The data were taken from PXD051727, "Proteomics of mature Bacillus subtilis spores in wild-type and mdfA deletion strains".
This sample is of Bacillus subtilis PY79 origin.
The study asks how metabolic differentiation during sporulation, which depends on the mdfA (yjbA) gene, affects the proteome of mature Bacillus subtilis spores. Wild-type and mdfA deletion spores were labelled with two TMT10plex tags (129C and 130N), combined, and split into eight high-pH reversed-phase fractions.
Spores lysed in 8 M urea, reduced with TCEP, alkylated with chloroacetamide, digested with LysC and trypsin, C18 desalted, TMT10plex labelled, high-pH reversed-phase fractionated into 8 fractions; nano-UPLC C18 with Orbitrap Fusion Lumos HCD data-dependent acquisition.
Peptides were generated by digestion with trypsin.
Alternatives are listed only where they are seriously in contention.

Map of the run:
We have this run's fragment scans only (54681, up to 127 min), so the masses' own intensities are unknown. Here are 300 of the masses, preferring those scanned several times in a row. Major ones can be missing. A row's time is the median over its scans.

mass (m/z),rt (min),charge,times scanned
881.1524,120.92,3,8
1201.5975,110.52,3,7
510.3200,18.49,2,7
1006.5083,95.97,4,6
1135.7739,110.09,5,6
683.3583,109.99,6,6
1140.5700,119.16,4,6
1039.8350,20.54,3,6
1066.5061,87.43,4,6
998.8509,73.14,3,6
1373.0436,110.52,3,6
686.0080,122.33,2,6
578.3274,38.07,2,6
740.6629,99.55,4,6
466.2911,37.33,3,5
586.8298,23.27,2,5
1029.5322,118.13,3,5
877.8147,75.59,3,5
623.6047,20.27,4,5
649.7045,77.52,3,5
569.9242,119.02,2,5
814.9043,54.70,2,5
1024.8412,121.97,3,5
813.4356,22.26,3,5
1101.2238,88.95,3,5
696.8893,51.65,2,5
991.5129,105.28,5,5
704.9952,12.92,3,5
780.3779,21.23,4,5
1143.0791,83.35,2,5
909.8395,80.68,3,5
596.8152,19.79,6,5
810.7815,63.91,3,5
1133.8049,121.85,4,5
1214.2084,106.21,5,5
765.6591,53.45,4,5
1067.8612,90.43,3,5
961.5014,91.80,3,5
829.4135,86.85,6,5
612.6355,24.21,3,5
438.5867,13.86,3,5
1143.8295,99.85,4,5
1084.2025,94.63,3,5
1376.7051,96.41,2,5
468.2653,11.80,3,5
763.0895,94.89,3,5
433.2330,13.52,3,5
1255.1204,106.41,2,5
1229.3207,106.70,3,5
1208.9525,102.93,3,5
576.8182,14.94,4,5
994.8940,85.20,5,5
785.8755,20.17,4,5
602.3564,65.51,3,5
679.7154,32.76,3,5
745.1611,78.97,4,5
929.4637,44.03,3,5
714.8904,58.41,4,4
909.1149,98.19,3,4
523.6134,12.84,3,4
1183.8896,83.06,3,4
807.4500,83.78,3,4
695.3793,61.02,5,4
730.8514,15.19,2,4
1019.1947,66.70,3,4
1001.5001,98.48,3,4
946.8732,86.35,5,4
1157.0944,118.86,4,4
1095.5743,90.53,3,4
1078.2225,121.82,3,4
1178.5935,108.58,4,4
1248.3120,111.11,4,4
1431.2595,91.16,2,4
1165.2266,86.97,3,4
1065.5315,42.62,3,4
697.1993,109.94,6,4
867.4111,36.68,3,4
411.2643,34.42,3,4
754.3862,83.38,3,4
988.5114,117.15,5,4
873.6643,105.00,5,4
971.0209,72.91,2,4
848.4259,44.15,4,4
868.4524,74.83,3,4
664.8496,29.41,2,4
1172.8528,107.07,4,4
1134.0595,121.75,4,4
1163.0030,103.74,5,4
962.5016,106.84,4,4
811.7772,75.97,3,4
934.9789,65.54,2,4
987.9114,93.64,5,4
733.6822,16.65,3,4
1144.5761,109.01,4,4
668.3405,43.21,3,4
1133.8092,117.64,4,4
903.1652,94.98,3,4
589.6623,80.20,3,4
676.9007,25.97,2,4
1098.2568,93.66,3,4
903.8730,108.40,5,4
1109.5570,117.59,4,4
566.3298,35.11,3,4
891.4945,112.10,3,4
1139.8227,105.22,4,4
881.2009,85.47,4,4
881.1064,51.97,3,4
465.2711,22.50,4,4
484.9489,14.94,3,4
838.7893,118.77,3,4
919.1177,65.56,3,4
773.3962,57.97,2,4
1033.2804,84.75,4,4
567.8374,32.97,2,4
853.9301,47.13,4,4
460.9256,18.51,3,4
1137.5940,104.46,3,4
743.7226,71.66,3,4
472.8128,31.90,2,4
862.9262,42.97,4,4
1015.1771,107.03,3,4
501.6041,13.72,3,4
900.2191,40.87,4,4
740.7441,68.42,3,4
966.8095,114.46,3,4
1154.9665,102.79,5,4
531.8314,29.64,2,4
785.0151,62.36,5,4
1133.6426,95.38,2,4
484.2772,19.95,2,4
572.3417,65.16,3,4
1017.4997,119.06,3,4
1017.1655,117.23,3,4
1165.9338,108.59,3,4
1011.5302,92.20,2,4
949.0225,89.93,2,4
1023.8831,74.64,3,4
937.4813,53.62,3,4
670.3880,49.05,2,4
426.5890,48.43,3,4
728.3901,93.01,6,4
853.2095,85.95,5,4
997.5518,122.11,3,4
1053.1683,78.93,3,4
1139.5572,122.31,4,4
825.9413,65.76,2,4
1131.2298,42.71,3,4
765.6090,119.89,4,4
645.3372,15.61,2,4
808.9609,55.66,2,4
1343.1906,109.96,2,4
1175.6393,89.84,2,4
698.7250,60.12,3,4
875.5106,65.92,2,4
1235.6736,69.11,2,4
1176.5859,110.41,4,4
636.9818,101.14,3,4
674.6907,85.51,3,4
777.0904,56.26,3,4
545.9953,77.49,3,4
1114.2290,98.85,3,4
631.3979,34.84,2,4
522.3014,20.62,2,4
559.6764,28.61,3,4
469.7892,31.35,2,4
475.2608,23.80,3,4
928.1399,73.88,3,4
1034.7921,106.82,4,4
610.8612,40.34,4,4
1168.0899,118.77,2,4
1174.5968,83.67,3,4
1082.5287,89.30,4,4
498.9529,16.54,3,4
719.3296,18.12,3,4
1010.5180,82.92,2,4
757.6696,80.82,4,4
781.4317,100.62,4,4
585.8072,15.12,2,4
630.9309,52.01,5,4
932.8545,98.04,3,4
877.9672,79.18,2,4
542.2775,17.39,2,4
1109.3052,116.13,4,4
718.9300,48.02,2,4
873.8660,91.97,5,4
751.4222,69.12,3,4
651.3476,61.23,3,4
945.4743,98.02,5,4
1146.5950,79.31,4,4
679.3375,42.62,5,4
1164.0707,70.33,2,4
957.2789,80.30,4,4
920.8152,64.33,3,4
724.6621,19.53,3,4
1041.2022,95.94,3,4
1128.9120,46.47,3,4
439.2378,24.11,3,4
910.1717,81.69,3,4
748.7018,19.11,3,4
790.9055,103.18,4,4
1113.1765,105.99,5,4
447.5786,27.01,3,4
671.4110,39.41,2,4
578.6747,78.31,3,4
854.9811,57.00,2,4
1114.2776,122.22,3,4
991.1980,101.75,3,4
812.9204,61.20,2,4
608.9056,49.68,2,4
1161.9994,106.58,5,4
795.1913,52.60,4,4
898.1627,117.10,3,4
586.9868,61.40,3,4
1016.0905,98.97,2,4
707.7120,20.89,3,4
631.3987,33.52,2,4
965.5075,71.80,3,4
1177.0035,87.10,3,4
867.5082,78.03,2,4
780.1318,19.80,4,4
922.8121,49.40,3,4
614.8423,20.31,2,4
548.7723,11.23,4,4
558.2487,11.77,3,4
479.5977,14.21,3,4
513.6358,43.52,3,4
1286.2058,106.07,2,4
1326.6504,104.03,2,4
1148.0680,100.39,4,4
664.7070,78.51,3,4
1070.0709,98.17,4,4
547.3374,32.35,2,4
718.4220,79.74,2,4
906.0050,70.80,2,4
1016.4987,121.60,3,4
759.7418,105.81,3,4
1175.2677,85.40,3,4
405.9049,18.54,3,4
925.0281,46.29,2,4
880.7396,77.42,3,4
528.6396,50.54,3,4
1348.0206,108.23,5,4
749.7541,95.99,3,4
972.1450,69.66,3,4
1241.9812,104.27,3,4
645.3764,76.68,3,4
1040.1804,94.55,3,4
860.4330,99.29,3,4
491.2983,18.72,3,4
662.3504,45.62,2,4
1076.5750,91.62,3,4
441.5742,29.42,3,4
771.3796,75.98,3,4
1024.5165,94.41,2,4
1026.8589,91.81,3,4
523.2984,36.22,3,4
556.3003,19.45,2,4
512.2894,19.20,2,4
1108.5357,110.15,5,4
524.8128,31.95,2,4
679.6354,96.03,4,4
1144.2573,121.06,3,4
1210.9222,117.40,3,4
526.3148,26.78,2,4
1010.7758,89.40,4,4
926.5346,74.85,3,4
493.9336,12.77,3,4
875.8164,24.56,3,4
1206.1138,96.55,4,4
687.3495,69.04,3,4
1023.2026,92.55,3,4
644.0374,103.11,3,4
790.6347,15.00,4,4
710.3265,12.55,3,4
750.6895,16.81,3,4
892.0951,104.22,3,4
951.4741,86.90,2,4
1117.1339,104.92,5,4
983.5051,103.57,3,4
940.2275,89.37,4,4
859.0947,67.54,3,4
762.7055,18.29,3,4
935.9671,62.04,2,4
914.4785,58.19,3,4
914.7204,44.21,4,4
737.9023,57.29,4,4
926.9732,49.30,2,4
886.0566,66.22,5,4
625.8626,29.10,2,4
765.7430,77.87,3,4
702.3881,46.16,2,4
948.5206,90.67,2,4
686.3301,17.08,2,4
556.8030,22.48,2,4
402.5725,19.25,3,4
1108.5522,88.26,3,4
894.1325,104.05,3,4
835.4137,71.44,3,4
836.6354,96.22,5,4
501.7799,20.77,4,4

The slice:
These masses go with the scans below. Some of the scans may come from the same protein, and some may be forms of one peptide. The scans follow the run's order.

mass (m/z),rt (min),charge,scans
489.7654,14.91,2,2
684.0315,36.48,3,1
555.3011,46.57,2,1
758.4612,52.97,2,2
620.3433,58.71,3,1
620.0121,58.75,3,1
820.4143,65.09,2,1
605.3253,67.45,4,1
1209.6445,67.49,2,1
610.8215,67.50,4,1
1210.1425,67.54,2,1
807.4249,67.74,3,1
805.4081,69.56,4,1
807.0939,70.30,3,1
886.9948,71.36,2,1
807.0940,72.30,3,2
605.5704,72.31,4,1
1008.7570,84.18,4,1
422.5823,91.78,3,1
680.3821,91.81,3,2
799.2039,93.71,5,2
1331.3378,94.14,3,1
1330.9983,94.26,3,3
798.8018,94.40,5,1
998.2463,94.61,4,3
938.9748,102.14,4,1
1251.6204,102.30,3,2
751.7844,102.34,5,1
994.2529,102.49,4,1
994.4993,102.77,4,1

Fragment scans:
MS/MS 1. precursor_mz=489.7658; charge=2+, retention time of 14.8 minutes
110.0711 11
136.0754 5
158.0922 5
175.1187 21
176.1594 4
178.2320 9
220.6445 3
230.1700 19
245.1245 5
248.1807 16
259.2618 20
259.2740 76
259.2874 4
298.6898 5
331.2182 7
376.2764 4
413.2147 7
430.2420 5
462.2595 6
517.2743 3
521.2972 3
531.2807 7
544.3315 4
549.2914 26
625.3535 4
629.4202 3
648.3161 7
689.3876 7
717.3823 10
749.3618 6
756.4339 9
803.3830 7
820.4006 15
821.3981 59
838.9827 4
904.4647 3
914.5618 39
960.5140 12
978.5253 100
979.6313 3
Possible peptides:
* (tmt)-TMSPASR 99%
From: Putative aldehyde dehydrogenase DhaS (dhaS, O34660)
Annotation: y1 +R 175.1187, y4 +PAS 430.2420, y5 +S 517.2743, y6 +M 648.3161, b1 +(tmt)-T 331.2182, b2 +M 462.2595, b3 +S 549.2914, b5 +PA 717.3823, y1-17 158.0922, y2-17 245.1245, y4-17 413.2147, b3-18 531.2807, a3 521.2972, a5 689.3876, prec 978.5253, tag ion 230.1700

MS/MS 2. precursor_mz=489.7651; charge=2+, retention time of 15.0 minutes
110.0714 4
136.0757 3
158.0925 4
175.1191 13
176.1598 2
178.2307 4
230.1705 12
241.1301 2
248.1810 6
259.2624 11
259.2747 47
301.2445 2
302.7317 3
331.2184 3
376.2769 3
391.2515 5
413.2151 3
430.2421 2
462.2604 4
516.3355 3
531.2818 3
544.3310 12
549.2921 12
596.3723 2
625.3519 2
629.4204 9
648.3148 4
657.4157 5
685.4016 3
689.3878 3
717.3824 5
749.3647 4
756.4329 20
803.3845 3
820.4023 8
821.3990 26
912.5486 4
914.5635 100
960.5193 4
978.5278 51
Same precursor as scan 1 and at about the same time. Shared peaks include that scan's b1, b2, b3, b5, y1, y4 and y6.
Possible peptides:
* (tmt)-TMSPASR 90%
From: Putative aldehyde dehydrogenase DhaS (dhaS, O34660)
Annotation: y1 +R 175.1191, y4 +PAS 430.2421, y6 +MS 648.3148, b1 +(tmt)-T 331.2184, b2 +M 462.2604, b3 +S 549.2921, b5 +PA 717.3824, y1-17 158.0925, y4-17 413.2151, b3-18 531.2818, a5 689.3878, prec 978.5278, tag ion 230.1705

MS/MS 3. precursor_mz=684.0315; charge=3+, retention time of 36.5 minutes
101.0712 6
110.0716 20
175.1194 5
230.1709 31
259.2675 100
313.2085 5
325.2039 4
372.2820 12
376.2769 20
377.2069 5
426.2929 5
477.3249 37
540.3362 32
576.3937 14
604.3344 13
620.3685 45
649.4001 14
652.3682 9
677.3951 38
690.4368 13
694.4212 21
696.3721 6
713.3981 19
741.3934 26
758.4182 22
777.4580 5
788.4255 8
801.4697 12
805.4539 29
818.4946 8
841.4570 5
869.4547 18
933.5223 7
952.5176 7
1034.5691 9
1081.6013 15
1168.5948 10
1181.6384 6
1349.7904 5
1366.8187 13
Possible peptides:
* (tmt)-M(ox)INHQFTDQNVTK(tmt) 99%
From: Spore germination protein-like protein YpzD (ypzD, O32013)
Annotation: y1 +K(tmt) 376.2769, y2 +T 477.3249, y3 +V 576.3937, y4 +N 690.4368, y5 +Q 818.4946, y6 +D 933.5223, y7 +T 1034.5691, y8 +F 1181.6384, b1 +(tmt)-M(ox) 377.2069, b3 +IN 604.3344, b4 +H 741.3934, b5 +Q 869.4547, y5-17 801.4697, b2-64 426.2929, b3-64 540.3362, b4-64 677.3951, b5-64 805.4539, b6-64 952.5176, b8-64 1168.5948, a4 713.3981, a5 841.4570, Q immonium 101.0712, H immonium 110.0716, tag ion 230.1709

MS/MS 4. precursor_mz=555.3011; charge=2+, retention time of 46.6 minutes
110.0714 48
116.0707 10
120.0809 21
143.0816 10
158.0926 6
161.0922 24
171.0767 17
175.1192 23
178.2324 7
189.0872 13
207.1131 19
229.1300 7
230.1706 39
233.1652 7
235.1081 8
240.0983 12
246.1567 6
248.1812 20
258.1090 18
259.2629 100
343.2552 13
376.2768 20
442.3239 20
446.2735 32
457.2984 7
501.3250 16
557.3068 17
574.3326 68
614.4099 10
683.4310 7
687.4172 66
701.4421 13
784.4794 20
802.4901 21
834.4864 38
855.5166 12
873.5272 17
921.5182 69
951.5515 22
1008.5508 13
Possible peptides:
* TSSFIQSLAR 99%
From: Sporulation-specific N-acetylmuramoyl-L-alanine amidase (cwlC, Q06320)
Annotation: y1 +R 175.1192, y2 +A 246.1567, y4 +SL 446.2735, y5 +Q 574.3326, y6 +I 687.4172, y7 +F 834.4864, y8 +S 921.5182, y9 +S 1008.5508, b2 +TS 189.0872, y1-17 158.0926, y2-17 229.1300, y5-17 557.3068, b2-18 171.0767, b3-18 258.1090, a2 161.0922, int(SF-28) 207.1131, int(SF) 235.1081, F immonium 120.0809

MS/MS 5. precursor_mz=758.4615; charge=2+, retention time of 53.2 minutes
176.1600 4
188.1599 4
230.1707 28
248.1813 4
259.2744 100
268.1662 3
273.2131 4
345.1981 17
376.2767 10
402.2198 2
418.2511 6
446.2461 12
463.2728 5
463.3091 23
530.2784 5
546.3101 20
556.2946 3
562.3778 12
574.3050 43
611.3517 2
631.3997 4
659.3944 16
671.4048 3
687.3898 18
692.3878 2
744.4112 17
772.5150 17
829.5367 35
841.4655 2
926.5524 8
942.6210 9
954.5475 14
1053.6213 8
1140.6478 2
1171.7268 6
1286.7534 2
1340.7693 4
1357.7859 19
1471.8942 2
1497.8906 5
Possible peptides:
* (tmt)-DTQIGPLVSK(tmt) 99%
From: Putative aldehyde dehydrogenase DhaS (dhaS, O34660)
Annotation: y1 +K(tmt) 376.2767, y2 +S 463.3091, y3 +V 562.3778, y5 +PL 772.5150, y6 +G 829.5367, y7 +I 942.6210, y9 +TQ 1171.7268, b1 +(tmt)-D 345.1981, b2 +T 446.2461, b3 +Q 574.3050, b4 +I 687.3898, b5 +G 744.4112, b6 +P 841.4655, b7 +L 954.5475, b8 +V 1053.6213, b9 +S 1140.6478, b3-18 556.2946, a2 418.2511, a3 546.3101, a4 659.3944, a7 926.5524, int(IGP) 268.1662, tag ion 230.1707

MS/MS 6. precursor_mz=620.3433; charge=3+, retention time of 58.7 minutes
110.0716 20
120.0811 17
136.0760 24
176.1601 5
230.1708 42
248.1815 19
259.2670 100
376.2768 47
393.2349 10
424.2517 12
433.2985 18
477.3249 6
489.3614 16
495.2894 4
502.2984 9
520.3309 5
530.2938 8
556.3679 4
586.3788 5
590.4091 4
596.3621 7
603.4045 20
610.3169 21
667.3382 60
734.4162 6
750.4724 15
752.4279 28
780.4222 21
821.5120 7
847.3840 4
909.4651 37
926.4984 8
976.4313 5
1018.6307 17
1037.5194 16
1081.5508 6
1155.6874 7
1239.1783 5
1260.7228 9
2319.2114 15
Possible peptides:
* (tmt)-GHAN(deam)GLEQAFNLK(tmt) picked at isotope +1 90%
From: Sporulation-specific N-acetylmuramoyl-L-alanine amidase (cwlC, Q06320)
Annotation: y1 +K(tmt) 376.2768, y2 +L 489.3614, y3 +N 603.4045, y4 +F 750.4724, y5 +A 821.5120, b2 +(tmt)-GH 424.2517, b3 +A 495.2894, b4 +N(deam) 610.3169, b5 +G 667.3382, b6 +L 780.4222, b7 +E 909.4651, b8 +Q 1037.5194, y3-17 586.3788, a6 752.4279, H immonium 110.0716, F immonium 120.0811, tag ion 230.1708

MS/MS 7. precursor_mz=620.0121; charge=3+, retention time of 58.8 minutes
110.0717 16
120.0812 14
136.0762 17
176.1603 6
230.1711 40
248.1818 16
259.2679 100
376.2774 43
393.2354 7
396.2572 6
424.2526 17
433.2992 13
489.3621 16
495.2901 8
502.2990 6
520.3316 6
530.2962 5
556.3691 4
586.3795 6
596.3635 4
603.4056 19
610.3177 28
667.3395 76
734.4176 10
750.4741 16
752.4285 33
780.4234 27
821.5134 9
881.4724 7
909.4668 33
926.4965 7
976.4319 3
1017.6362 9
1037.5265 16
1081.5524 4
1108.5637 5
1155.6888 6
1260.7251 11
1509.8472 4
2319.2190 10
Possible peptides:
* (tmt)-GHAN(deam)GLEQAFNLK(tmt) 99%
From: Sporulation-specific N-acetylmuramoyl-L-alanine amidase (cwlC, Q06320)
Annotation: y1 +K(tmt) 376.2774, y2 +L 489.3621, y3 +N 603.4056, y4 +F 750.4741, y5 +A 821.5134, b2 +(tmt)-GH 424.2526, b3 +A 495.2901, b4 +N(deam) 610.3177, b5 +G 667.3395, b6 +L 780.4234, b7 +E 909.4668, b8 +Q 1037.5265, b9 +A 1108.5637, y3-17 586.3795, a2 396.2572, a6 752.4285, a7 881.4724, H immonium 110.0717, F immonium 120.0812, tag ion 230.1711

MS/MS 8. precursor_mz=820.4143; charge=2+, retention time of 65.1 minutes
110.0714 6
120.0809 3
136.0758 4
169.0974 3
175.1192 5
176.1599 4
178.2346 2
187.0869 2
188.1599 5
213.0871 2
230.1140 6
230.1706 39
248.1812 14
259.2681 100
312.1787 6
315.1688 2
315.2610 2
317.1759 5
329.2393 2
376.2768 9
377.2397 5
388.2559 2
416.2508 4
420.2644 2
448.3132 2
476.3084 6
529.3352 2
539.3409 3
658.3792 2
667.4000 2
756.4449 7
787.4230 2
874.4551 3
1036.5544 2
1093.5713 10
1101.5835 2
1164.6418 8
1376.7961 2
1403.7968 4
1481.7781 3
Possible peptides:
* (tmt)-FVPSASGATFDTPN 40%
* other 60%
From: Putative aldehyde dehydrogenase DhaS (dhaS, O34660), if the peptide is right
Annotation: y2 +PN 230.1140, b1 +(tmt)-F 377.2397, b2 +V 476.3084, y2-17 213.0871, a2 448.3132, F immonium 120.0809, tag ion 230.1706

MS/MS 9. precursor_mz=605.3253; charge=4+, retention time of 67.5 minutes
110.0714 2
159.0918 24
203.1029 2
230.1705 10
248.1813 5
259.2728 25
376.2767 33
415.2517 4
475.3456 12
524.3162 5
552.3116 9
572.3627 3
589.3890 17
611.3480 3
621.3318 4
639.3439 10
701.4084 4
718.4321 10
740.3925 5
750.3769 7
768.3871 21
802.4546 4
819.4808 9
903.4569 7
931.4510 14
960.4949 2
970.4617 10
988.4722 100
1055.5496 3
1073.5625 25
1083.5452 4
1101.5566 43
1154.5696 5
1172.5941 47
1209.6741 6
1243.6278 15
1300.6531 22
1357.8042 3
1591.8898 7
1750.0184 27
Possible peptides:
* (tmt)-ANHSEYGLAAGLWTENVK(tmt) 99%
From: Putative aldehyde dehydrogenase DhaS (dhaS, O34660)
Annotation: y1 +K(tmt) 376.2767, y2 +V 475.3456, y3 +N 589.3890, y4 +E 718.4321, y5 +T 819.4808, b2 +(tmt)-AN 415.2517, b3 +H 552.3116, b4 +S 639.3439, b5 +E 768.3871, b6 +Y 931.4510, b7 +G 988.4722, b8 +L 1101.5566, b9 +A 1172.5941, b10 +A 1243.6278, b11 +G 1300.6531, y3-17 572.3627, y4-17 701.4084, y5-17 802.4546, b4-18 621.3318, b5-18 750.3769, b7-18 970.4617, b8-18 1083.5452, a3 524.3162, a4 611.3480, a5 740.3925, a6 903.4569, a8 1073.5625, H immonium 110.0714, W immonium 159.0918, tag ion 230.1705

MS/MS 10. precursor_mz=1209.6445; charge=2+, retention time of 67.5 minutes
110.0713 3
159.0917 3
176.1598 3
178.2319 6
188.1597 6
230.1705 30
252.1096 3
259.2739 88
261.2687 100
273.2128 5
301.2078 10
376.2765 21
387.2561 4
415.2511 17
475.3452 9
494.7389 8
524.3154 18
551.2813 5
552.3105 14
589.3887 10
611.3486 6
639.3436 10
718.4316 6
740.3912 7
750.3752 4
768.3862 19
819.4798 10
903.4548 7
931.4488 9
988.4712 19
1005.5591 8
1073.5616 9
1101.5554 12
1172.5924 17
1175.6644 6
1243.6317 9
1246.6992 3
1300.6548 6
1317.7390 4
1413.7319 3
Same neutral mass as scan 9, at another charge and at about the same time. Recurring here: that scan's b9, b10, b11, y1, y2, y3, y4 and y5.
Possible peptides:
* (tmt)-ANHSEYGLAAGLWTENVK(tmt) 99%
From: Putative aldehyde dehydrogenase DhaS (dhaS, O34660)
Annotation: y1 +K(tmt) 376.2765, y2 +V 475.3452, y3 +N 589.3887, y4 +E 718.4316, y5 +T 819.4798, y6 +W 1005.5591, y8 +GL 1175.6644, y9 +A 1246.6992, y10 +A 1317.7390, b1 +(tmt)-A 301.2078, b2 +N 415.2511, b3 +H 552.3105, b4 +S 639.3436, b5 +E 768.3862, b6 +Y 931.4488, b7 +G 988.4712, b8 +L 1101.5554, b9 +A 1172.5924, b10 +A 1243.6317, b11 +G 1300.6548, b12 +L 1413.7319, b5-18 750.3752, a1 273.2128, a2 387.2561, a3 524.3154, a4 611.3486, a5 740.3912, a6 903.4548, a8 1073.5616, int(NH) 252.1096, H immonium 110.0713, W immonium 159.0917, tag ion 230.1705

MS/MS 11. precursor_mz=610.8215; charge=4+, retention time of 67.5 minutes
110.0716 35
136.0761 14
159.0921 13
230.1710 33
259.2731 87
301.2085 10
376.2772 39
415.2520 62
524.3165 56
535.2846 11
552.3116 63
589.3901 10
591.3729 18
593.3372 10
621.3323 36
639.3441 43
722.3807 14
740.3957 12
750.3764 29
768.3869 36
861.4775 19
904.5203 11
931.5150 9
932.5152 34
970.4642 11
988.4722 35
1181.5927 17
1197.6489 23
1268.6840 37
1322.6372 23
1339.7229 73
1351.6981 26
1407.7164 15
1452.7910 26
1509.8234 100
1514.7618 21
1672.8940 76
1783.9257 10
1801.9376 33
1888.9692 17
Relative to scan 10, this peptide measures about 21.98 Da heavier. The peaks in common include scan 10's b1, b2, b3, b4, b5, b7, y1 and y3. Moved by the same mass: that scan's y8 to 1197.6489, y9 to 1268.6840, y10 to 1339.7229.
Possible peptides:
* (tmt)-ANHSEYGLAAGLWTENVK(tmt) + a sodium ion in place of a proton (+21.982 Da) (site open) 90%
From: Putative aldehyde dehydrogenase DhaS (dhaS, O34660)
Annotation: y1 +K(tmt) 376.2772, y3 +NV 589.3901, y8 1197.6489, y9 +A 1268.6840, y10 +A 1339.7229, y12 +GL 1509.8234, y13 +Y 1672.8940, y14 +E 1801.9376, y15 +S 1888.9692, b1 +(tmt)-A 301.2085, b2 +N 415.2520, b3 +H 552.3116, b4 +S 639.3441, b5 +E 768.3869, b7 +YG 988.4722, y14-18 1783.9257, b3-17 535.2846, b4-18 621.3323, b5-18 750.3764, b7-18 970.4642, a3 524.3165, a5 740.3957, H immonium 110.0716, Y immonium 136.0761, W immonium 159.0921, tag ion 230.1710

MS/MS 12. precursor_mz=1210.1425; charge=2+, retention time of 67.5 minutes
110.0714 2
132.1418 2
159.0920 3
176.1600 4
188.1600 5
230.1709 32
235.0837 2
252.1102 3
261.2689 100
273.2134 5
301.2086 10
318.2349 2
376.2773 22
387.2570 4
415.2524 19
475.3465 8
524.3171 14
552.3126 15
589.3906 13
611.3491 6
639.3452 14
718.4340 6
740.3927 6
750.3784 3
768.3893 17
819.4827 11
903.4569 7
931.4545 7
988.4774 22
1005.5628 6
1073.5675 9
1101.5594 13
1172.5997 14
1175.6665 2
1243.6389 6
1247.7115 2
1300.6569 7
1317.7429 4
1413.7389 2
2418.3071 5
Possible peptides:
* (tmt)-ANHSEYGLAAGLWTENVK(tmt) picked at isotope +1 99%
From: Putative aldehyde dehydrogenase DhaS (dhaS, O34660)
Annotation: y1 +K(tmt) 376.2773, y2 +V 475.3465, y3 +N 589.3906, y4 +E 718.4340, y5 +T 819.4827, y6 +W 1005.5628, y8 +GL 1175.6665, y10 +AA 1317.7429, b1 +(tmt)-A 301.2086, b2 +N 415.2524, b3 +H 552.3126, b4 +S 639.3452, b5 +E 768.3893, b6 +Y 931.4545, b7 +G 988.4774, b8 +L 1101.5594, b9 +A 1172.5997, b10 +A 1243.6389, b11 +G 1300.6569, b12 +L 1413.7389, b5-18 750.3784, a1 273.2134, a2 387.2570, a3 524.3171, a4 611.3491, a5 740.3927, a6 903.4569, a8 1073.5675, prec 2418.3071, int(NH) 252.1102, H immonium 110.0714, W immonium 159.0920, tag ion 230.1709

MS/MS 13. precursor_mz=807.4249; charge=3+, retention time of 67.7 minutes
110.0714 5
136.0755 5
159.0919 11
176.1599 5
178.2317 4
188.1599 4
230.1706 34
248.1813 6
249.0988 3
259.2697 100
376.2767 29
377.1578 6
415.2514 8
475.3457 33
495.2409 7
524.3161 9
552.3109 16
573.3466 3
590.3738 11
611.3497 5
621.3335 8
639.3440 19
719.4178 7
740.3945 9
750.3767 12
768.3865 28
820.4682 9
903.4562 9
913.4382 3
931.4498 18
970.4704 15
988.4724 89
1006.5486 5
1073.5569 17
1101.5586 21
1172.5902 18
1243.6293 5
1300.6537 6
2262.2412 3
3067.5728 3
Possible peptides:
* (tmt)-ANHSEYGLAAGLWTEN(deam)VK(tmt) picked at isotope +1 90%
From: Putative aldehyde dehydrogenase DhaS (dhaS, O34660)
Annotation: y1 +K(tmt) 376.2767, y2 +V 475.3457, y3 +N(deam) 590.3738, y4 +E 719.4178, y5 +T 820.4682, y6 +W 1006.5486, b2 +(tmt)-AN 415.2514, b3 +H 552.3109, b4 +S 639.3440, b5 +E 768.3865, b6 +Y 931.4498, b7 +G 988.4724, b8 +L 1101.5586, b9 +A 1172.5902, b10 +A 1243.6293, b11 +G 1300.6537, y3-17 573.3466, b4-18 621.3335, b5-18 750.3767, b6-18 913.4382, b7-18 970.4704, a3 524.3161, a4 611.3497, a5 740.3945, a6 903.4562, a8 1073.5569, H immonium 110.0714, Y immonium 136.0755, W immonium 159.0919, tag ion 230.1706

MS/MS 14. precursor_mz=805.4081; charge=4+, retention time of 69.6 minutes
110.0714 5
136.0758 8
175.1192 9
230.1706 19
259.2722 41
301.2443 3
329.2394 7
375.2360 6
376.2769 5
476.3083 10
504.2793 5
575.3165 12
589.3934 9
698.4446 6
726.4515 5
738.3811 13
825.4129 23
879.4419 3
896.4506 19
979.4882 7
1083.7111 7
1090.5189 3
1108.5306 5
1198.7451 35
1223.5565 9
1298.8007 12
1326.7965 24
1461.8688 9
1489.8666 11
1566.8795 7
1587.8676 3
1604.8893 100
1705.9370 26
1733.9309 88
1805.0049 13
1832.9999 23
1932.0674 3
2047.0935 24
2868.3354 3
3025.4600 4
Possible peptides:
* (tmt)-VFIHK(tmt)DQYDEVVDEM(ox)ASYAESLR 99%
From: Putative aldehyde dehydrogenase DhaS (dhaS, O34660)
Annotation: y1 +R 175.1192, y3 +SL 375.2360, y4 +E 504.2793, y5 +A 575.3165, y6 +Y 738.3811, y7 +S 825.4129, y8 +A 896.4506, b1 +(tmt)-V 329.2394, b2 +F 476.3083, b3 +I 589.3934, b4 +H 726.4515, b5 +K(tmt) 1083.7111, b6 +D 1198.7451, b7 +Q 1326.7965, b8 +Y 1489.8666, b9 +D 1604.8893, b10 +E 1733.9309, b11 +V 1832.9999, b12 +V 1932.0674, b13 +D 2047.0935, y9-64 979.4882, y10-64 1108.5306, y11-64 1223.5565, b9-17 1587.8676, a1 301.2443, a7 1298.8007, a8 1461.8688, a10 1705.9370, a11 1805.0049, H immonium 110.0714, Y immonium 136.0758, tag ion 230.1706

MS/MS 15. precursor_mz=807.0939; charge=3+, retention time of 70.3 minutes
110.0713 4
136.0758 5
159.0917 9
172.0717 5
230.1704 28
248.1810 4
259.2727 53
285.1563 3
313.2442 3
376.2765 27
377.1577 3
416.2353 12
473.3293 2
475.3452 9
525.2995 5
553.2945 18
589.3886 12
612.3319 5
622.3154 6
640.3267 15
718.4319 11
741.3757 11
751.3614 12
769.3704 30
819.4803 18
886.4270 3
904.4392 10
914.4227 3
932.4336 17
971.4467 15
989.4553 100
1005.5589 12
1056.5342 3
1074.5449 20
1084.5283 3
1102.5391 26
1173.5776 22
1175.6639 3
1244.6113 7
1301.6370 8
Against scan 10, this peptide measures about 0.99 Da heavier. The peaks in common include that scan's y1, y2, y3, y4, y5, y6 and y8. Moved by the same mass: that scan's b2 to 416.2353, b3 to 553.2945, b4 to 640.3267, b5 to 769.3704, b6 to 932.4336.
Possible peptides:
* (tmt)-AN(deam)HSEYGLAAGLWTENVK(tmt) 98%
From: Putative aldehyde dehydrogenase DhaS (dhaS, O34660)
Annotation: y1 +K(tmt) 376.2765, y2 +V 475.3452, y3 +N 589.3886, y4 +E 718.4319, y5 +T 819.4803, y6 +W 1005.5589, y8 +GL 1175.6639, b2 +(tmt)-AN(deam) 416.2353, b3 +H 553.2945, b4 +S 640.3267, b5 +E 769.3704, b6 +Y 932.4336, b7 +G 989.4553, b8 +L 1102.5391, b9 +A 1173.5776, b10 +A 1244.6113, b11 +G 1301.6370, b4-18 622.3154, b5-18 751.3614, b6-18 914.4227, b7-18 971.4467, b8-18 1084.5283, a3 525.2995, a4 612.3319, a5 741.3757, a6 904.4392, a8 1074.5449, H immonium 110.0713, Y immonium 136.0758, W immonium 159.0917, tag ion 230.1704

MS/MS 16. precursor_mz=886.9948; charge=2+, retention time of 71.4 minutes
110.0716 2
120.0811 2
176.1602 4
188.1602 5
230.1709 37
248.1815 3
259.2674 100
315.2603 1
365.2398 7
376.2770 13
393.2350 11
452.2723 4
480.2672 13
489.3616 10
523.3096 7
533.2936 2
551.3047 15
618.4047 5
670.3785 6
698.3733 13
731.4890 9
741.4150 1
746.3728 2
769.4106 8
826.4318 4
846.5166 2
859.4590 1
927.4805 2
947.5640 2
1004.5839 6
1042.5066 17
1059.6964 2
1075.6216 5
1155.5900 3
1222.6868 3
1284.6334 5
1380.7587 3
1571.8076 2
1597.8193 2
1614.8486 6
Possible peptides:
* (tmt)-YSAFAGTDLELK(tmt) 99%
From: Uncharacterized isochorismatase family protein PncA (pncA, O32091)
Annotation: y1 +K(tmt) 376.2770, y2 +L 489.3616, y3 +E 618.4047, y4 +L 731.4890, y5 +D 846.5166, y6 +T 947.5640, y7 +G 1004.5839, y8 +A 1075.6216, y9 +F 1222.6868, y11 +SA 1380.7587, b1 +(tmt)-Y 393.2350, b2 +S 480.2672, b3 +A 551.3047, b4 +F 698.3733, b5 +A 769.4106, b6 +G 826.4318, b7 +T 927.4805, b8 +D 1042.5066, b9 +L 1155.5900, b10 +E 1284.6334, b3-18 533.2936, a1 365.2398, a2 452.2723, a3 523.3096, a4 670.3785, a5 741.4150, F immonium 120.0811, tag ion 230.1709

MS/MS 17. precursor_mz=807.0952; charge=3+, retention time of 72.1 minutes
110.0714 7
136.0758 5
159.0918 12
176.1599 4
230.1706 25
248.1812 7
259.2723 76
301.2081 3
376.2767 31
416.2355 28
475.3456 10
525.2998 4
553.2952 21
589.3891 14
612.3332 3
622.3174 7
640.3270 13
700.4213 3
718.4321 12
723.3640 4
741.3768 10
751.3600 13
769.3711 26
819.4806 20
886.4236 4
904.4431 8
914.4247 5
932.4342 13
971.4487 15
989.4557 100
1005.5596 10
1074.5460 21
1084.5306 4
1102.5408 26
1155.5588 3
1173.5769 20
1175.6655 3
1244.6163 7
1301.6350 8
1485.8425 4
Same precursor as scan 15, but 2 min later. The peaks in common include scan 15's b11, y1, y2, y3, y4, y5, y6 and y8.
Possible peptides:
* (tmt)-AN(deam)HSEYGLAAGLWTENVK(tmt) 99%
From: Putative aldehyde dehydrogenase DhaS (dhaS, O34660)
Annotation: y1 +K(tmt) 376.2767, y2 +V 475.3456, y3 +N 589.3891, y4 +E 718.4321, y5 +T 819.4806, y6 +W 1005.5596, y8 +GL 1175.6655, b1 +(tmt)-A 301.2081, b2 +N(deam) 416.2355, b3 +H 553.2952, b4 +S 640.3270, b5 +E 769.3711, b6 +Y 932.4342, b7 +G 989.4557, b8 +L 1102.5408, b9 +A 1173.5769, b10 +A 1244.6163, b11 +G 1301.6350, y4-18 700.4213, b4-18 622.3174, b5-18 751.3600, b6-18 914.4247, b7-18 971.4487, b8-18 1084.5306, b9-18 1155.5588, a3 525.2998, a4 612.3332, a5 741.3768, a6 904.4431, a8 1074.5460, H immonium 110.0714, Y immonium 136.0758, W immonium 159.0918, tag ion 230.1706

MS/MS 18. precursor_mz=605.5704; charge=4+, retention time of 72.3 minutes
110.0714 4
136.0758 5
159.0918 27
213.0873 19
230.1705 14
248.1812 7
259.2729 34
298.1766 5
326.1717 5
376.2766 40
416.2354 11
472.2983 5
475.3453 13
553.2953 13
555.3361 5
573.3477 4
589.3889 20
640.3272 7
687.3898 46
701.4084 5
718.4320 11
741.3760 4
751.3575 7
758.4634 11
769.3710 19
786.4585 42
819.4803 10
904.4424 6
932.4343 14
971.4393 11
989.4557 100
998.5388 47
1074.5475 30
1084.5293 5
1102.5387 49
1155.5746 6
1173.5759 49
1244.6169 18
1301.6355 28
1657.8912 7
Same neutral mass as scan 15, at another charge, but 2 min later. Shared peaks include that scan's b9, b10, b11, y1, y2, y3, y4 and y5.
Possible peptides:
* (tmt)-AN(deam)HSEYGLAAGLWTENVK(tmt) 98%
From: Putative aldehyde dehydrogenase DhaS (dhaS, O34660)
Annotation: y1 +K(tmt) 376.2766, y2 +V 475.3453, y3 +N 589.3889, y4 +E 718.4320, y5 +T 819.4803, b2 +(tmt)-AN(deam) 416.2354, b3 +H 553.2953, b4 +S 640.3272, b5 +E 769.3710, b6 +Y 932.4343, b7 +G 989.4557, b8 +L 1102.5387, b9 +A 1173.5759, b10 +A 1244.6169, b11 +G 1301.6355, y4-17 701.4084, b5-18 751.3575, b7-18 971.4393, b8-18 1084.5293, b9-18 1155.5746, a5 741.3760, a6 904.4424, a8 1074.5475, H immonium 110.0714, Y immonium 136.0758, W immonium 159.0918, tag ion 230.1705

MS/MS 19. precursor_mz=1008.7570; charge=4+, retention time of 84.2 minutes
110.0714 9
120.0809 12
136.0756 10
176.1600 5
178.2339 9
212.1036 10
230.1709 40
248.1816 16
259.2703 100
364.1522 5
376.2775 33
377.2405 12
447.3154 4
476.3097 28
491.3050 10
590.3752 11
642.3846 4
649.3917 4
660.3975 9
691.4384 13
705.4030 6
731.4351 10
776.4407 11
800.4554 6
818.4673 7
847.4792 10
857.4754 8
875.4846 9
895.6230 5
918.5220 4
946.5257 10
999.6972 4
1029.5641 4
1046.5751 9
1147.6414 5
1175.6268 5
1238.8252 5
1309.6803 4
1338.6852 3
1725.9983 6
Possible peptides:
* (tmt)-FVPSASGETFDTPNPATGETLMTLYEAQAADVDK(tmt) 90%
From: a variant or close relative of Putative aldehyde dehydrogenase DhaS (dhaS, O34660)
Annotation: y1 +K(tmt) 376.2775, y2 +D 491.3050, y3 +V 590.3752, y4 +D 705.4030, y5 +A 776.4407, y6 +A 847.4792, y8 +AQ 1046.5751, y9 +E 1175.6268, y10 +Y 1338.6852, b1 +(tmt)-F 377.2405, b2 +V 476.3097, b4 +PS 660.3975, b5 +A 731.4351, b6 +S 818.4673, b7 +G 875.4846, b4-18 642.3846, b6-18 800.4554, b7-18 857.4754, int(PN) 212.1036, int(TFD) 364.1522, F immonium 120.0809, Y immonium 136.0756, tag ion 230.1709

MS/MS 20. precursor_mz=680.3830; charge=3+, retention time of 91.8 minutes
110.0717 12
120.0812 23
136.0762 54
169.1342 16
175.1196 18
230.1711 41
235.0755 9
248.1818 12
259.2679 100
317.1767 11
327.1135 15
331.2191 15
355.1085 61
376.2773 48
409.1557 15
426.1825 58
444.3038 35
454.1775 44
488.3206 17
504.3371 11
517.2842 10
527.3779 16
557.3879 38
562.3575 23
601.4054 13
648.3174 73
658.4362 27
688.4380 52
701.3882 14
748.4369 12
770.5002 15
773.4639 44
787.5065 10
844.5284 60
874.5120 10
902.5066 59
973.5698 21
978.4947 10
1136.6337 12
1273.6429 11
Possible peptides:
* (tmt)-TILTN(deam)EYEGVSLLLSR picked at isotope +1 90%
From: Sporulation-specific N-acetylmuramoyl-L-alanine amidase (cwlC, Q06320)
Annotation: y1 +R 175.1196, y4 +LLS 488.3206, y5 +L 601.4054, y6 +S 688.4380, y7 +V 787.5065, y8 +G 844.5284, y9 +E 973.5698, y10 +Y 1136.6337, b1 +(tmt)-T 331.2191, b2 +I 444.3038, b3 +L 557.3879, b4 +T 658.4362, b5 +N(deam) 773.4639, b6 +E 902.5066, a6 874.5120, Y immonium 136.0762, tag ion 230.1711

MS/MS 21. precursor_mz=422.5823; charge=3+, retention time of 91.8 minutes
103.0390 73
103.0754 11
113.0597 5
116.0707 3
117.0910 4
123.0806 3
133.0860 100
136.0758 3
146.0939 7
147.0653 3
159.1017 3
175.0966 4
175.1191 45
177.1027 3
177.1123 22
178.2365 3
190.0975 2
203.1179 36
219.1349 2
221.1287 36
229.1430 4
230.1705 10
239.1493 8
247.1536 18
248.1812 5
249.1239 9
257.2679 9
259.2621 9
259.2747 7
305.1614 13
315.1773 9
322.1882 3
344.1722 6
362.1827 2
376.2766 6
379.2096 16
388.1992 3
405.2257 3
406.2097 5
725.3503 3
Possible peptides: no reliable match

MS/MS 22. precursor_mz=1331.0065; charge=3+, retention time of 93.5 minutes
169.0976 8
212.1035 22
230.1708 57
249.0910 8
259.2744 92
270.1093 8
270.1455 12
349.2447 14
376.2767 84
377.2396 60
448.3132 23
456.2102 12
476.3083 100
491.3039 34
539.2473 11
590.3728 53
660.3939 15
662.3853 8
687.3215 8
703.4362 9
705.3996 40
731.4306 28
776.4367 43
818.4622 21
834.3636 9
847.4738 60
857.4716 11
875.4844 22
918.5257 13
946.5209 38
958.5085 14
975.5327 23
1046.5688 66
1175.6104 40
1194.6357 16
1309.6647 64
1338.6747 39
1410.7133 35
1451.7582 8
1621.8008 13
Possible peptides:
* (tmt)-FVPSASGATFDTPNPATGETLM(ox)TLYEAQAADVDK(tmt) picked at isotope +1 98%
From: Putative aldehyde dehydrogenase DhaS (dhaS, O34660)
Annotation: y1 +K(tmt) 376.2767, y2 +D 491.3039, y3 +V 590.3728, y4 +D 705.3996, y5 +A 776.4367, y6 +A 847.4738, y7 +Q 975.5327, y8 +A 1046.5688, y9 +E 1175.6104, y10 +Y 1338.6747, y11 +L 1451.7582, b1 +(tmt)-F 377.2396, b2 +V 476.3083, b4 +PS 660.3939, b5 +A 731.4306, b6 +S 818.4622, b7 +G 875.4844, b8 +A 946.5209, b10 +TF 1194.6357, b11 +D 1309.6647, b12 +T 1410.7133, b14 +PN 1621.8008, y7-17 958.5085, b7-18 857.4716, a1 349.2447, a2 448.3132, a5 703.4362, a8 918.5257, int(PA) 169.0976, int(PN) 212.1035, int(M(ox)T) 249.0910, int(PAT) 270.1455, int(PATGE) 456.2102, tag ion 230.1708

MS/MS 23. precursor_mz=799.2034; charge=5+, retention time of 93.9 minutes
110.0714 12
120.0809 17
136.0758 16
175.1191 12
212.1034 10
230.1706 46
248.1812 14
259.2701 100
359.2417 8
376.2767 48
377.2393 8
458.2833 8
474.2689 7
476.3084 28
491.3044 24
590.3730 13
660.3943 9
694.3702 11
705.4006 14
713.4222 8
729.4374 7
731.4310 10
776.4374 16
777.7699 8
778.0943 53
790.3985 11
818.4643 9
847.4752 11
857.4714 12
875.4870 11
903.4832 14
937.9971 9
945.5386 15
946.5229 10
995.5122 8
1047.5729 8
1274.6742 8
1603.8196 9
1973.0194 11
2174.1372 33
Possible peptides:
* (tmt)-FVPSASGATFDTPNPATGETLM(ox)TLYEAQAADVDK(tmt) picked at isotope +2 85%
* other 15%
From: Putative aldehyde dehydrogenase DhaS (dhaS, O34660)
Annotation: y1 +K(tmt) 376.2767, y2 +D 491.3044, y3 +V 590.3730, y4 +D 705.4006, y5 +A 776.4374, y6 +A 847.4752, b1 +(tmt)-F 377.2393, b2 +V 476.3084, b4 +PS 660.3943, b5 +A 731.4310, b6 +S 818.4643, b7 +G 875.4870, b8 +A 946.5229, b9 +T 1047.5729, b5-18 713.4222, b7-18 857.4714, int(PN) 212.1034, F immonium 120.0809, Y immonium 136.0758, tag ion 230.1706

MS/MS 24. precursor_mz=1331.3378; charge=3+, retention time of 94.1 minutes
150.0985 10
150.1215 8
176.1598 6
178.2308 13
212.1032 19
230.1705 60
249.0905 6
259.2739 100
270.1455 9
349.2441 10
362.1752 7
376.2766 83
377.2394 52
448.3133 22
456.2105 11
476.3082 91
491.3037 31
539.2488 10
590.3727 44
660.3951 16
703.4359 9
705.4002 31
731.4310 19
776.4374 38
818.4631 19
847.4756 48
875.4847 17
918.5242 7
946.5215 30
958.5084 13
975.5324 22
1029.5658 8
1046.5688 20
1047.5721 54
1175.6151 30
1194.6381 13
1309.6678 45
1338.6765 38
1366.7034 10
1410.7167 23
Possible peptides:
* (tmt)-FVPSASGATFDTPNPATGETLM(ox)TLYEAQAADVDK(tmt) picked at isotope +2 95%
From: Putative aldehyde dehydrogenase DhaS (dhaS, O34660)
Annotation: y1 +K(tmt) 376.2766, y2 +D 491.3037, y3 +V 590.3727, y4 +D 705.4002, y5 +A 776.4374, y6 +A 847.4756, y7 +Q 975.5324, y8 +A 1046.5688, y9 +E 1175.6151, y10 +Y 1338.6765, b1 +(tmt)-F 377.2394, b2 +V 476.3082, b4 +PS 660.3951, b5 +A 731.4310, b6 +S 818.4631, b7 +G 875.4847, b8 +A 946.5215, b9 +T 1047.5721, b10 +F 1194.6381, b11 +D 1309.6678, b12 +T 1410.7167, y7-17 958.5084, b9-18 1029.5658, a1 349.2441, a2 448.3133, a5 703.4359, a8 918.5242, int(PN) 212.1032, int(M(ox)T) 249.0905, int(PAT) 270.1455, int(TLM(ox)) 362.1752, int(PATGE) 456.2105, tag ion 230.1705

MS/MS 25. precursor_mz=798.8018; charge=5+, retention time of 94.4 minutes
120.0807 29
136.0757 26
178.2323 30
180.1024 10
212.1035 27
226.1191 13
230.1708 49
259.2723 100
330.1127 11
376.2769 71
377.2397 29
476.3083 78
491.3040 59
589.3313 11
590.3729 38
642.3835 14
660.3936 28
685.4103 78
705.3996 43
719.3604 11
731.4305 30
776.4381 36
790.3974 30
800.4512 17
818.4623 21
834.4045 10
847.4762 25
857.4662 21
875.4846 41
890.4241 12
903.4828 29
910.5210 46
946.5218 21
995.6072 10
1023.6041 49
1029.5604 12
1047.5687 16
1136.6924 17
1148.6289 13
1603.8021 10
Possible peptides:
* (tmt)-FVPSASGATFDTPNPATGETLM(ox)TLYEAQAADVDK(tmt) 90%
From: Putative aldehyde dehydrogenase DhaS (dhaS, O34660)
Annotation: y1 +K(tmt) 376.2769, y2 +D 491.3040, y3 +V 590.3729, y4 +D 705.3996, y5 +A 776.4381, y6 +A 847.4762, b1 +(tmt)-F 377.2397, b2 +V 476.3083, b4 +PS 660.3936, b5 +A 731.4305, b6 +S 818.4623, b7 +G 875.4846, b8 +A 946.5218, b9 +T 1047.5687, b4-18 642.3835, b6-18 800.4512, b7-18 857.4662, b9-18 1029.5604, b14-18 1603.8021, int(PN) 212.1035, F immonium 120.0807, Y immonium 136.0757, tag ion 230.1708

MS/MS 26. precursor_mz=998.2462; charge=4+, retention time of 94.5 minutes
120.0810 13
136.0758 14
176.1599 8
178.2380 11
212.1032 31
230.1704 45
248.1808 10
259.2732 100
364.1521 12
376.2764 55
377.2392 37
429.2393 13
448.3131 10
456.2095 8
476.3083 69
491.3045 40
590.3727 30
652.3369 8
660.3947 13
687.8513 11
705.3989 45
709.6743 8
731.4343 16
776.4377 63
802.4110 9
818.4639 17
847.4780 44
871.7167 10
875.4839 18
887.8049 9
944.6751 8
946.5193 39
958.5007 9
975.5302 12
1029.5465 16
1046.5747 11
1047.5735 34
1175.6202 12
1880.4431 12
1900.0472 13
Same neutral mass as scan 25, in a different charge state and at about the same time. Shared peaks include scan 25's b8, b9, y1, y2, y3, y4, y5 and y6.
Possible peptides:
* (tmt)-FVPSASGATFDTPNPATGETLM(ox)TLYEAQAADVDK(tmt) 99%
From: Putative aldehyde dehydrogenase DhaS (dhaS, O34660)
Annotation: y1 +K(tmt) 376.2764, y2 +D 491.3045, y3 +V 590.3727, y4 +D 705.3989, y5 +A 776.4377, y6 +A 847.4780, y7 +Q 975.5302, y8 +A 1046.5747, y9 +E 1175.6202, b1 +(tmt)-F 377.2392, b2 +V 476.3083, b4 +PS 660.3947, b5 +A 731.4343, b6 +S 818.4639, b7 +G 875.4839, b8 +A 946.5193, b9 +T 1047.5735, y7-17 958.5007, a2 448.3131, int(PN) 212.1032, int(TFD) 364.1521, int(PATGE) 456.2095, F immonium 120.0810, Y immonium 136.0758, tag ion 230.1704

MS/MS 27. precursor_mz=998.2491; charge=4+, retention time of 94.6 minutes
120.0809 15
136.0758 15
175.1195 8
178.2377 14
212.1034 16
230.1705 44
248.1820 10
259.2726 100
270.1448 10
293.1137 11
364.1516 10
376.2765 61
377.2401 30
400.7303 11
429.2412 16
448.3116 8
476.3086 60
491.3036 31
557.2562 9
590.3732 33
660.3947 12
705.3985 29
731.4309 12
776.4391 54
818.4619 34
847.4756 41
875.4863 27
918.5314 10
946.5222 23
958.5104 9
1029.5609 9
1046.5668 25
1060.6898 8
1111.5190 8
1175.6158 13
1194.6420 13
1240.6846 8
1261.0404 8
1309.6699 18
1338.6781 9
Same neutral mass as scan 25, in a different charge state and at about the same time. Shared peaks include that scan's b7, b8, y1, y2, y3, y4, y5 and y6.
Possible peptides:
* (tmt)-FVPSASGATFDTPNPATGETLM(ox)TLYEAQAADVDK(tmt) 99%
From: Putative aldehyde dehydrogenase DhaS (dhaS, O34660)
Annotation: y1 +K(tmt) 376.2765, y2 +D 491.3036, y3 +V 590.3732, y4 +D 705.3985, y5 +A 776.4391, y6 +A 847.4756, y8 +AQ 1046.5668, y9 +E 1175.6158, y10 +Y 1338.6781, b1 +(tmt)-F 377.2401, b2 +V 476.3086, b4 +PS 660.3947, b5 +A 731.4309, b6 +S 818.4619, b7 +G 875.4863, b8 +A 946.5222, b10 +TF 1194.6420, b11 +D 1309.6699, y7-17 958.5104, b9-18 1029.5609, a2 448.3116, a8 918.5314, int(PN) 212.1034, int(PAT) 270.1448, int(YE) 293.1137, int(TFD) 364.1516, int(PATGET) 557.2562, F immonium 120.0809, Y immonium 136.0758, tag ion 230.1705

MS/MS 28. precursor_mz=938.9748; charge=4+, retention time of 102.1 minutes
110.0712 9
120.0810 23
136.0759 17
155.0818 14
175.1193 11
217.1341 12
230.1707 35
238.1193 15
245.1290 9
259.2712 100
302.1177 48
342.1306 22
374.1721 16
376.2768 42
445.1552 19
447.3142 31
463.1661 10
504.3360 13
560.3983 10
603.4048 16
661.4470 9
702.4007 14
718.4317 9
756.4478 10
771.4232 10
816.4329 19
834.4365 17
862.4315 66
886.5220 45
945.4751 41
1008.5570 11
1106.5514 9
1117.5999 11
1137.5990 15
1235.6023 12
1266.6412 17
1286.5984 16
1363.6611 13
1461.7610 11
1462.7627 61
Possible peptides:
* (tmt)-AVTGGSC(cam)PFEAGYFVAPTVFANVEDEM(ox)TIAK(tmt) 90%
From: Putative aldehyde dehydrogenase DhaS (dhaS, O34660)
Annotation: y1 +K(tmt) 376.2768, y2 +A 447.3142, y3 +I 560.3983, y4 +T 661.4470, b6 702.4007, b7 +C(cam) 862.4315, b9 +PF 1106.5514, b10 +E 1235.6023, b12 +AG 1363.6611, y8-64 1117.5999, a7 834.4365, int(PFE) 374.1721, F immonium 120.0810, Y immonium 136.0759, tag ion 230.1707

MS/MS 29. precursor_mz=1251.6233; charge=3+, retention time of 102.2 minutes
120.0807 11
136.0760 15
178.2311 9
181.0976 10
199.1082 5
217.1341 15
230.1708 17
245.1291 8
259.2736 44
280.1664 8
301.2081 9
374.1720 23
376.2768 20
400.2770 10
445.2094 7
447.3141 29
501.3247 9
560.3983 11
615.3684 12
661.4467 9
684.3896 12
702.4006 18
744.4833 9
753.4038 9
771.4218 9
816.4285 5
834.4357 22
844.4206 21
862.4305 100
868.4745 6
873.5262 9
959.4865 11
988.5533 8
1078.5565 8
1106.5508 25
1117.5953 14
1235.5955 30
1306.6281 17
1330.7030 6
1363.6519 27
Same neutral mass as scan 28, at another charge and at about the same time. Shared peaks include that scan's b7, b9, b10, b12, y1, y2, y3 and y4.
Possible peptides:
* (tmt)-AVTGGSC(cam)PFEAGYFVAPTVFANVEDEM(ox)TIAK(tmt) 99%
From: Putative aldehyde dehydrogenase DhaS (dhaS, O34660)
Annotation: y1 +K(tmt) 376.2768, y2 +A 447.3141, y3 +I 560.3983, y4 +T 661.4467, b1 +(tmt)-A 301.2081, b2 +V 400.2770, b3 +T 501.3247, b5 +GG 615.3684, b6 +S 702.4006, b7 +C(cam) 862.4305, b8 +P 959.4865, b9 +F 1106.5508, b10 +E 1235.5955, b11 +A 1306.6281, b12 +G 1363.6519, y5-64 744.4833, y6-64 873.5262, y7-64 988.5533, y8-64 1117.5953, y10-64 1330.7030, b6-18 684.3896, b7-18 844.4206, a7 834.4357, a9 1078.5565, int(PT-18) 181.0976, int(PT) 199.1082, int(PF-28) 217.1341, int(PF) 245.1291, int(PFE) 374.1720, int(PFEA) 445.2094, F immonium 120.0807, Y immonium 136.0760, tag ion 230.1708

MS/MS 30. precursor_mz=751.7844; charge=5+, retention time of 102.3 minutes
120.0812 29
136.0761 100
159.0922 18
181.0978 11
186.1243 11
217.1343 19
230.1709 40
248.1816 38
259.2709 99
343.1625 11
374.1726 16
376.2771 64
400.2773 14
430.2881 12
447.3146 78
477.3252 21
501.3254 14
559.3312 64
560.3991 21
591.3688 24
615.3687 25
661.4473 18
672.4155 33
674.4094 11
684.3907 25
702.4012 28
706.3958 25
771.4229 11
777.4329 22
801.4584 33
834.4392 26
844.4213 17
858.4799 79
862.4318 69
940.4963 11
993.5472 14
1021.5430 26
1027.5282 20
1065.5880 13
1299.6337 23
Possible peptides:
* (tmt)-AVTGGSC(cam)PFEAGYFVAPTVFANVEDEM(ox)TIAK(tmt) picked at isotope +2 80%
* (tmt)-AVTGGSC(cam)PFEAGYFVAPTVFAN(deam)VEDEM(ox)TIAK(tmt) picked at isotope +1 5%
The extra dalton could be deamidation or an isotope peak.
From: Putative aldehyde dehydrogenase DhaS (dhaS, O34660)
Annotation, taking the likeliest candidate: y1 +K(tmt) 376.2771, y2 +A 447.3146, y3 +I 560.3991, y4 +T 661.4473, b2 +(tmt)-AV 400.2773, b3 +T 501.3254, b5 +GG 615.3687, b6 +S 702.4012, b7 +C(cam) 862.4318, y2-17 430.2881, b6-18 684.3907, b7-18 844.4213, a6 674.4094, a7 834.4392, int(NVE) 343.1625, int(PFE) 374.1726, F immonium 120.0812, Y immonium 136.0761, tag ion 230.1709

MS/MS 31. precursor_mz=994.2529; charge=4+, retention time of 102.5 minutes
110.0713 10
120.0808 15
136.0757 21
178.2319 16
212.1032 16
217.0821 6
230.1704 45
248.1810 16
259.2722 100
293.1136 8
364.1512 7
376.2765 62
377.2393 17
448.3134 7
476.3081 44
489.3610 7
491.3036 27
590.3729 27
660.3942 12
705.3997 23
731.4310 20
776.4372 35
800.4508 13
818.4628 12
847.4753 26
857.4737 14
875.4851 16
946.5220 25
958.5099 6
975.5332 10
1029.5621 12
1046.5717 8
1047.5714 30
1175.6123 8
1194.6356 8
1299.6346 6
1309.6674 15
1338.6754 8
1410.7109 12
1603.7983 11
Relative to scan 26, the neutral mass is about 15.97 Da lighter. Recurring here: that scan's y2, y3, y4, y5, y6, y7, y8 and y9.
Possible peptides:
* (tmt)-FVPSASGATFDTPNPATGETLMTLYEAQAADVDK(tmt) 99%
From: Putative aldehyde dehydrogenase DhaS (dhaS, O34660)
Annotation: y1 +K(tmt) 376.2765, y2 +D 491.3036, y3 +V 590.3729, y4 +D 705.3997, y5 +A 776.4372, y6 +A 847.4753, y7 +Q 975.5332, y8 +A 1046.5717, y9 +E 1175.6123, y10 +Y 1338.6754, b1 +(tmt)-F 377.2393, b2 +V 476.3081, b4 +PS 660.3942, b5 +A 731.4310, b6 +S 818.4628, b7 +G 875.4851, b8 +A 946.5220, b9 +T 1047.5714, b10 +F 1194.6356, b11 +D 1309.6674, b12 +T 1410.7109, y7-17 958.5099, b6-18 800.4508, b7-18 857.4737, b9-18 1029.5621, b14-18 1603.7983, a2 448.3134, int(PN) 212.1032, int(DT) 217.0821, int(YE) 293.1136, int(TFD) 364.1512, F immonium 120.0808, Y immonium 136.0757, tag ion 230.1704

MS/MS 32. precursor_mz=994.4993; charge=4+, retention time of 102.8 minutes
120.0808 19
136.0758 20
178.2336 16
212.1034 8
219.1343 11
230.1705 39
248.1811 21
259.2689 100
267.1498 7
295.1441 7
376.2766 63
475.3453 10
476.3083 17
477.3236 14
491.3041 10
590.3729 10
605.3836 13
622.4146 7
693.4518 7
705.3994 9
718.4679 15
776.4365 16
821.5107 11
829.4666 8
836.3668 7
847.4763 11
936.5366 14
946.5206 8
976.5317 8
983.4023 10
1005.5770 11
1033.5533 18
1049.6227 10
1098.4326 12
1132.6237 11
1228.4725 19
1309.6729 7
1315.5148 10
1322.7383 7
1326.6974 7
Possible peptides:
* (tmt)-FVPSASGATFDTPNPATGETLMTLYEAQAADVDK(tmt) picked at isotope +1 60%
* (tmt)-FVPSASGATFDTPN(deam)PATGETLMTLYEAQAADVDK(tmt) 15%
* (tmt)-FVPSASGATFDTPNPATGETLMTLYEAQ(deam)AADVDK(tmt) 15%
The extra dalton could be deamidation or an isotope peak.
From: Putative aldehyde dehydrogenase DhaS (dhaS, O34660)
Annotation, taking the likeliest candidate: y1 +K(tmt) 376.2766, y2 +D 491.3041, y3 +V 590.3729, y4 +D 705.3994, y5 +A 776.4365, y6 +A 847.4763, b2 +(tmt)-FV 476.3083, b8 946.5206, b11 +TFD 1309.6729, y6-18 829.4666, F immonium 120.0808, Y immonium 136.0758, tag ion 230.1705

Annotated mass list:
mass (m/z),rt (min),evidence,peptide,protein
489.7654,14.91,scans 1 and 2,(tmt)-TMSPASR,dhaS
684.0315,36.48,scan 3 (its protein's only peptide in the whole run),(tmt)-M(ox)INHQFTDQNVTK(tmt),ypzD (rests on one peptide)
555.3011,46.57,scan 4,TSSFIQSLAR,cwlC
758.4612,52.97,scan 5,(tmt)-DTQIGPLVSK(tmt),dhaS
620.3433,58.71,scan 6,(tmt)-GHAN(deam)GLEQAFNLK(tmt) picked at isotope +1,cwlC
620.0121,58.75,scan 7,(tmt)-GHAN(deam)GLEQAFNLK(tmt),cwlC
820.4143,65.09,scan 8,(tmt)-FVPSASGATFDTPN (only a guess),"dhaS, if the peptide is right"
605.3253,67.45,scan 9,(tmt)-ANHSEYGLAAGLWTENVK(tmt),dhaS
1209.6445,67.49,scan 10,(tmt)-ANHSEYGLAAGLWTENVK(tmt),dhaS
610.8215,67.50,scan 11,(tmt)-ANHSEYGLAAGLWTENVK(tmt) + a sodium ion in place of a proton (+21.982 Da) (site open),dhaS
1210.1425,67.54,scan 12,(tmt)-ANHSEYGLAAGLWTENVK(tmt) picked at isotope +1,dhaS
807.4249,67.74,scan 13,(tmt)-ANHSEYGLAAGLWTEN(deam)VK(tmt) picked at isotope +1,dhaS
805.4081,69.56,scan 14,(tmt)-VFIHK(tmt)DQYDEVVDEM(ox)ASYAESLR,dhaS
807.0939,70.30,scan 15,(tmt)-AN(deam)HSEYGLAAGLWTENVK(tmt),dhaS
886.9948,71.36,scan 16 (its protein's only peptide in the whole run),(tmt)-YSAFAGTDLELK(tmt),pncA (rests on one peptide)
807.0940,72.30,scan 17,(tmt)-AN(deam)HSEYGLAAGLWTENVK(tmt),dhaS
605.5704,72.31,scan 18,(tmt)-AN(deam)HSEYGLAAGLWTENVK(tmt),dhaS
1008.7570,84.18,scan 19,(tmt)-FVPSASGETFDTPNPATGETLMTLYEAQAADVDK(tmt),a variant or close relative of dhaS
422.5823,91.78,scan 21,unassigned,-
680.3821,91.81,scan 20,(tmt)-TILTN(deam)EYEGVSLLLSR picked at isotope +1,cwlC
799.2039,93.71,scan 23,(tmt)-FVPSASGATFDTPNPATGETLM(ox)TLYEAQAADVDK(tmt) picked at isotope +2,dhaS
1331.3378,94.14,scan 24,(tmt)-FVPSASGATFDTPNPATGETLM(ox)TLYEAQAADVDK(tmt) picked at isotope +2,dhaS
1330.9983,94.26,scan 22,(tmt)-FVPSASGATFDTPNPATGETLM(ox)TLYEAQAADVDK(tmt) picked at isotope +1,dhaS
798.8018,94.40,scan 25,(tmt)-FVPSASGATFDTPNPATGETLM(ox)TLYEAQAADVDK(tmt),dhaS
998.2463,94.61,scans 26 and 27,(tmt)-FVPSASGATFDTPNPATGETLM(ox)TLYEAQAADVDK(tmt),dhaS
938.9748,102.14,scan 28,(tmt)-AVTGGSC(cam)PFEAGYFVAPTVFANVEDEM(ox)TIAK(tmt),dhaS
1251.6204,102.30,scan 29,(tmt)-AVTGGSC(cam)PFEAGYFVAPTVFANVEDEM(ox)TIAK(tmt),dhaS
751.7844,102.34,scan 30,(tmt)-AVTGGSC(cam)PFEAGYFVAPTVFANVEDEM(ox)TIAK(tmt) picked at isotope +2 (uncertain),dhaS
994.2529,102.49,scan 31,(tmt)-FVPSASGATFDTPNPATGETLMTLYEAQAADVDK(tmt),dhaS
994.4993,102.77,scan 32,(tmt)-FVPSASGATFDTPNPATGETLMTLYEAQAADVDK(tmt) picked at isotope +1 (uncertain),dhaS

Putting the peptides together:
- Scans 1, 2, 5, 9, 10, 11, 12, 13, 14, 15, 17, 18, 19, 22, 23, 24, 25, 26, 27, 28, 29, 30, 31 and 32: 7 peptides of Putative aldehyde dehydrogenase DhaS (dhaS, O34660) or of its close relatives. Scan 8 may belong here too.
- Scans 4, 6, 7 and 20: 3 peptides of Sporulation-specific N-acetylmuramoyl-L-alanine amidase (cwlC, Q06320). These scans cover residues 37-52 and 156-178 of its 255 residues.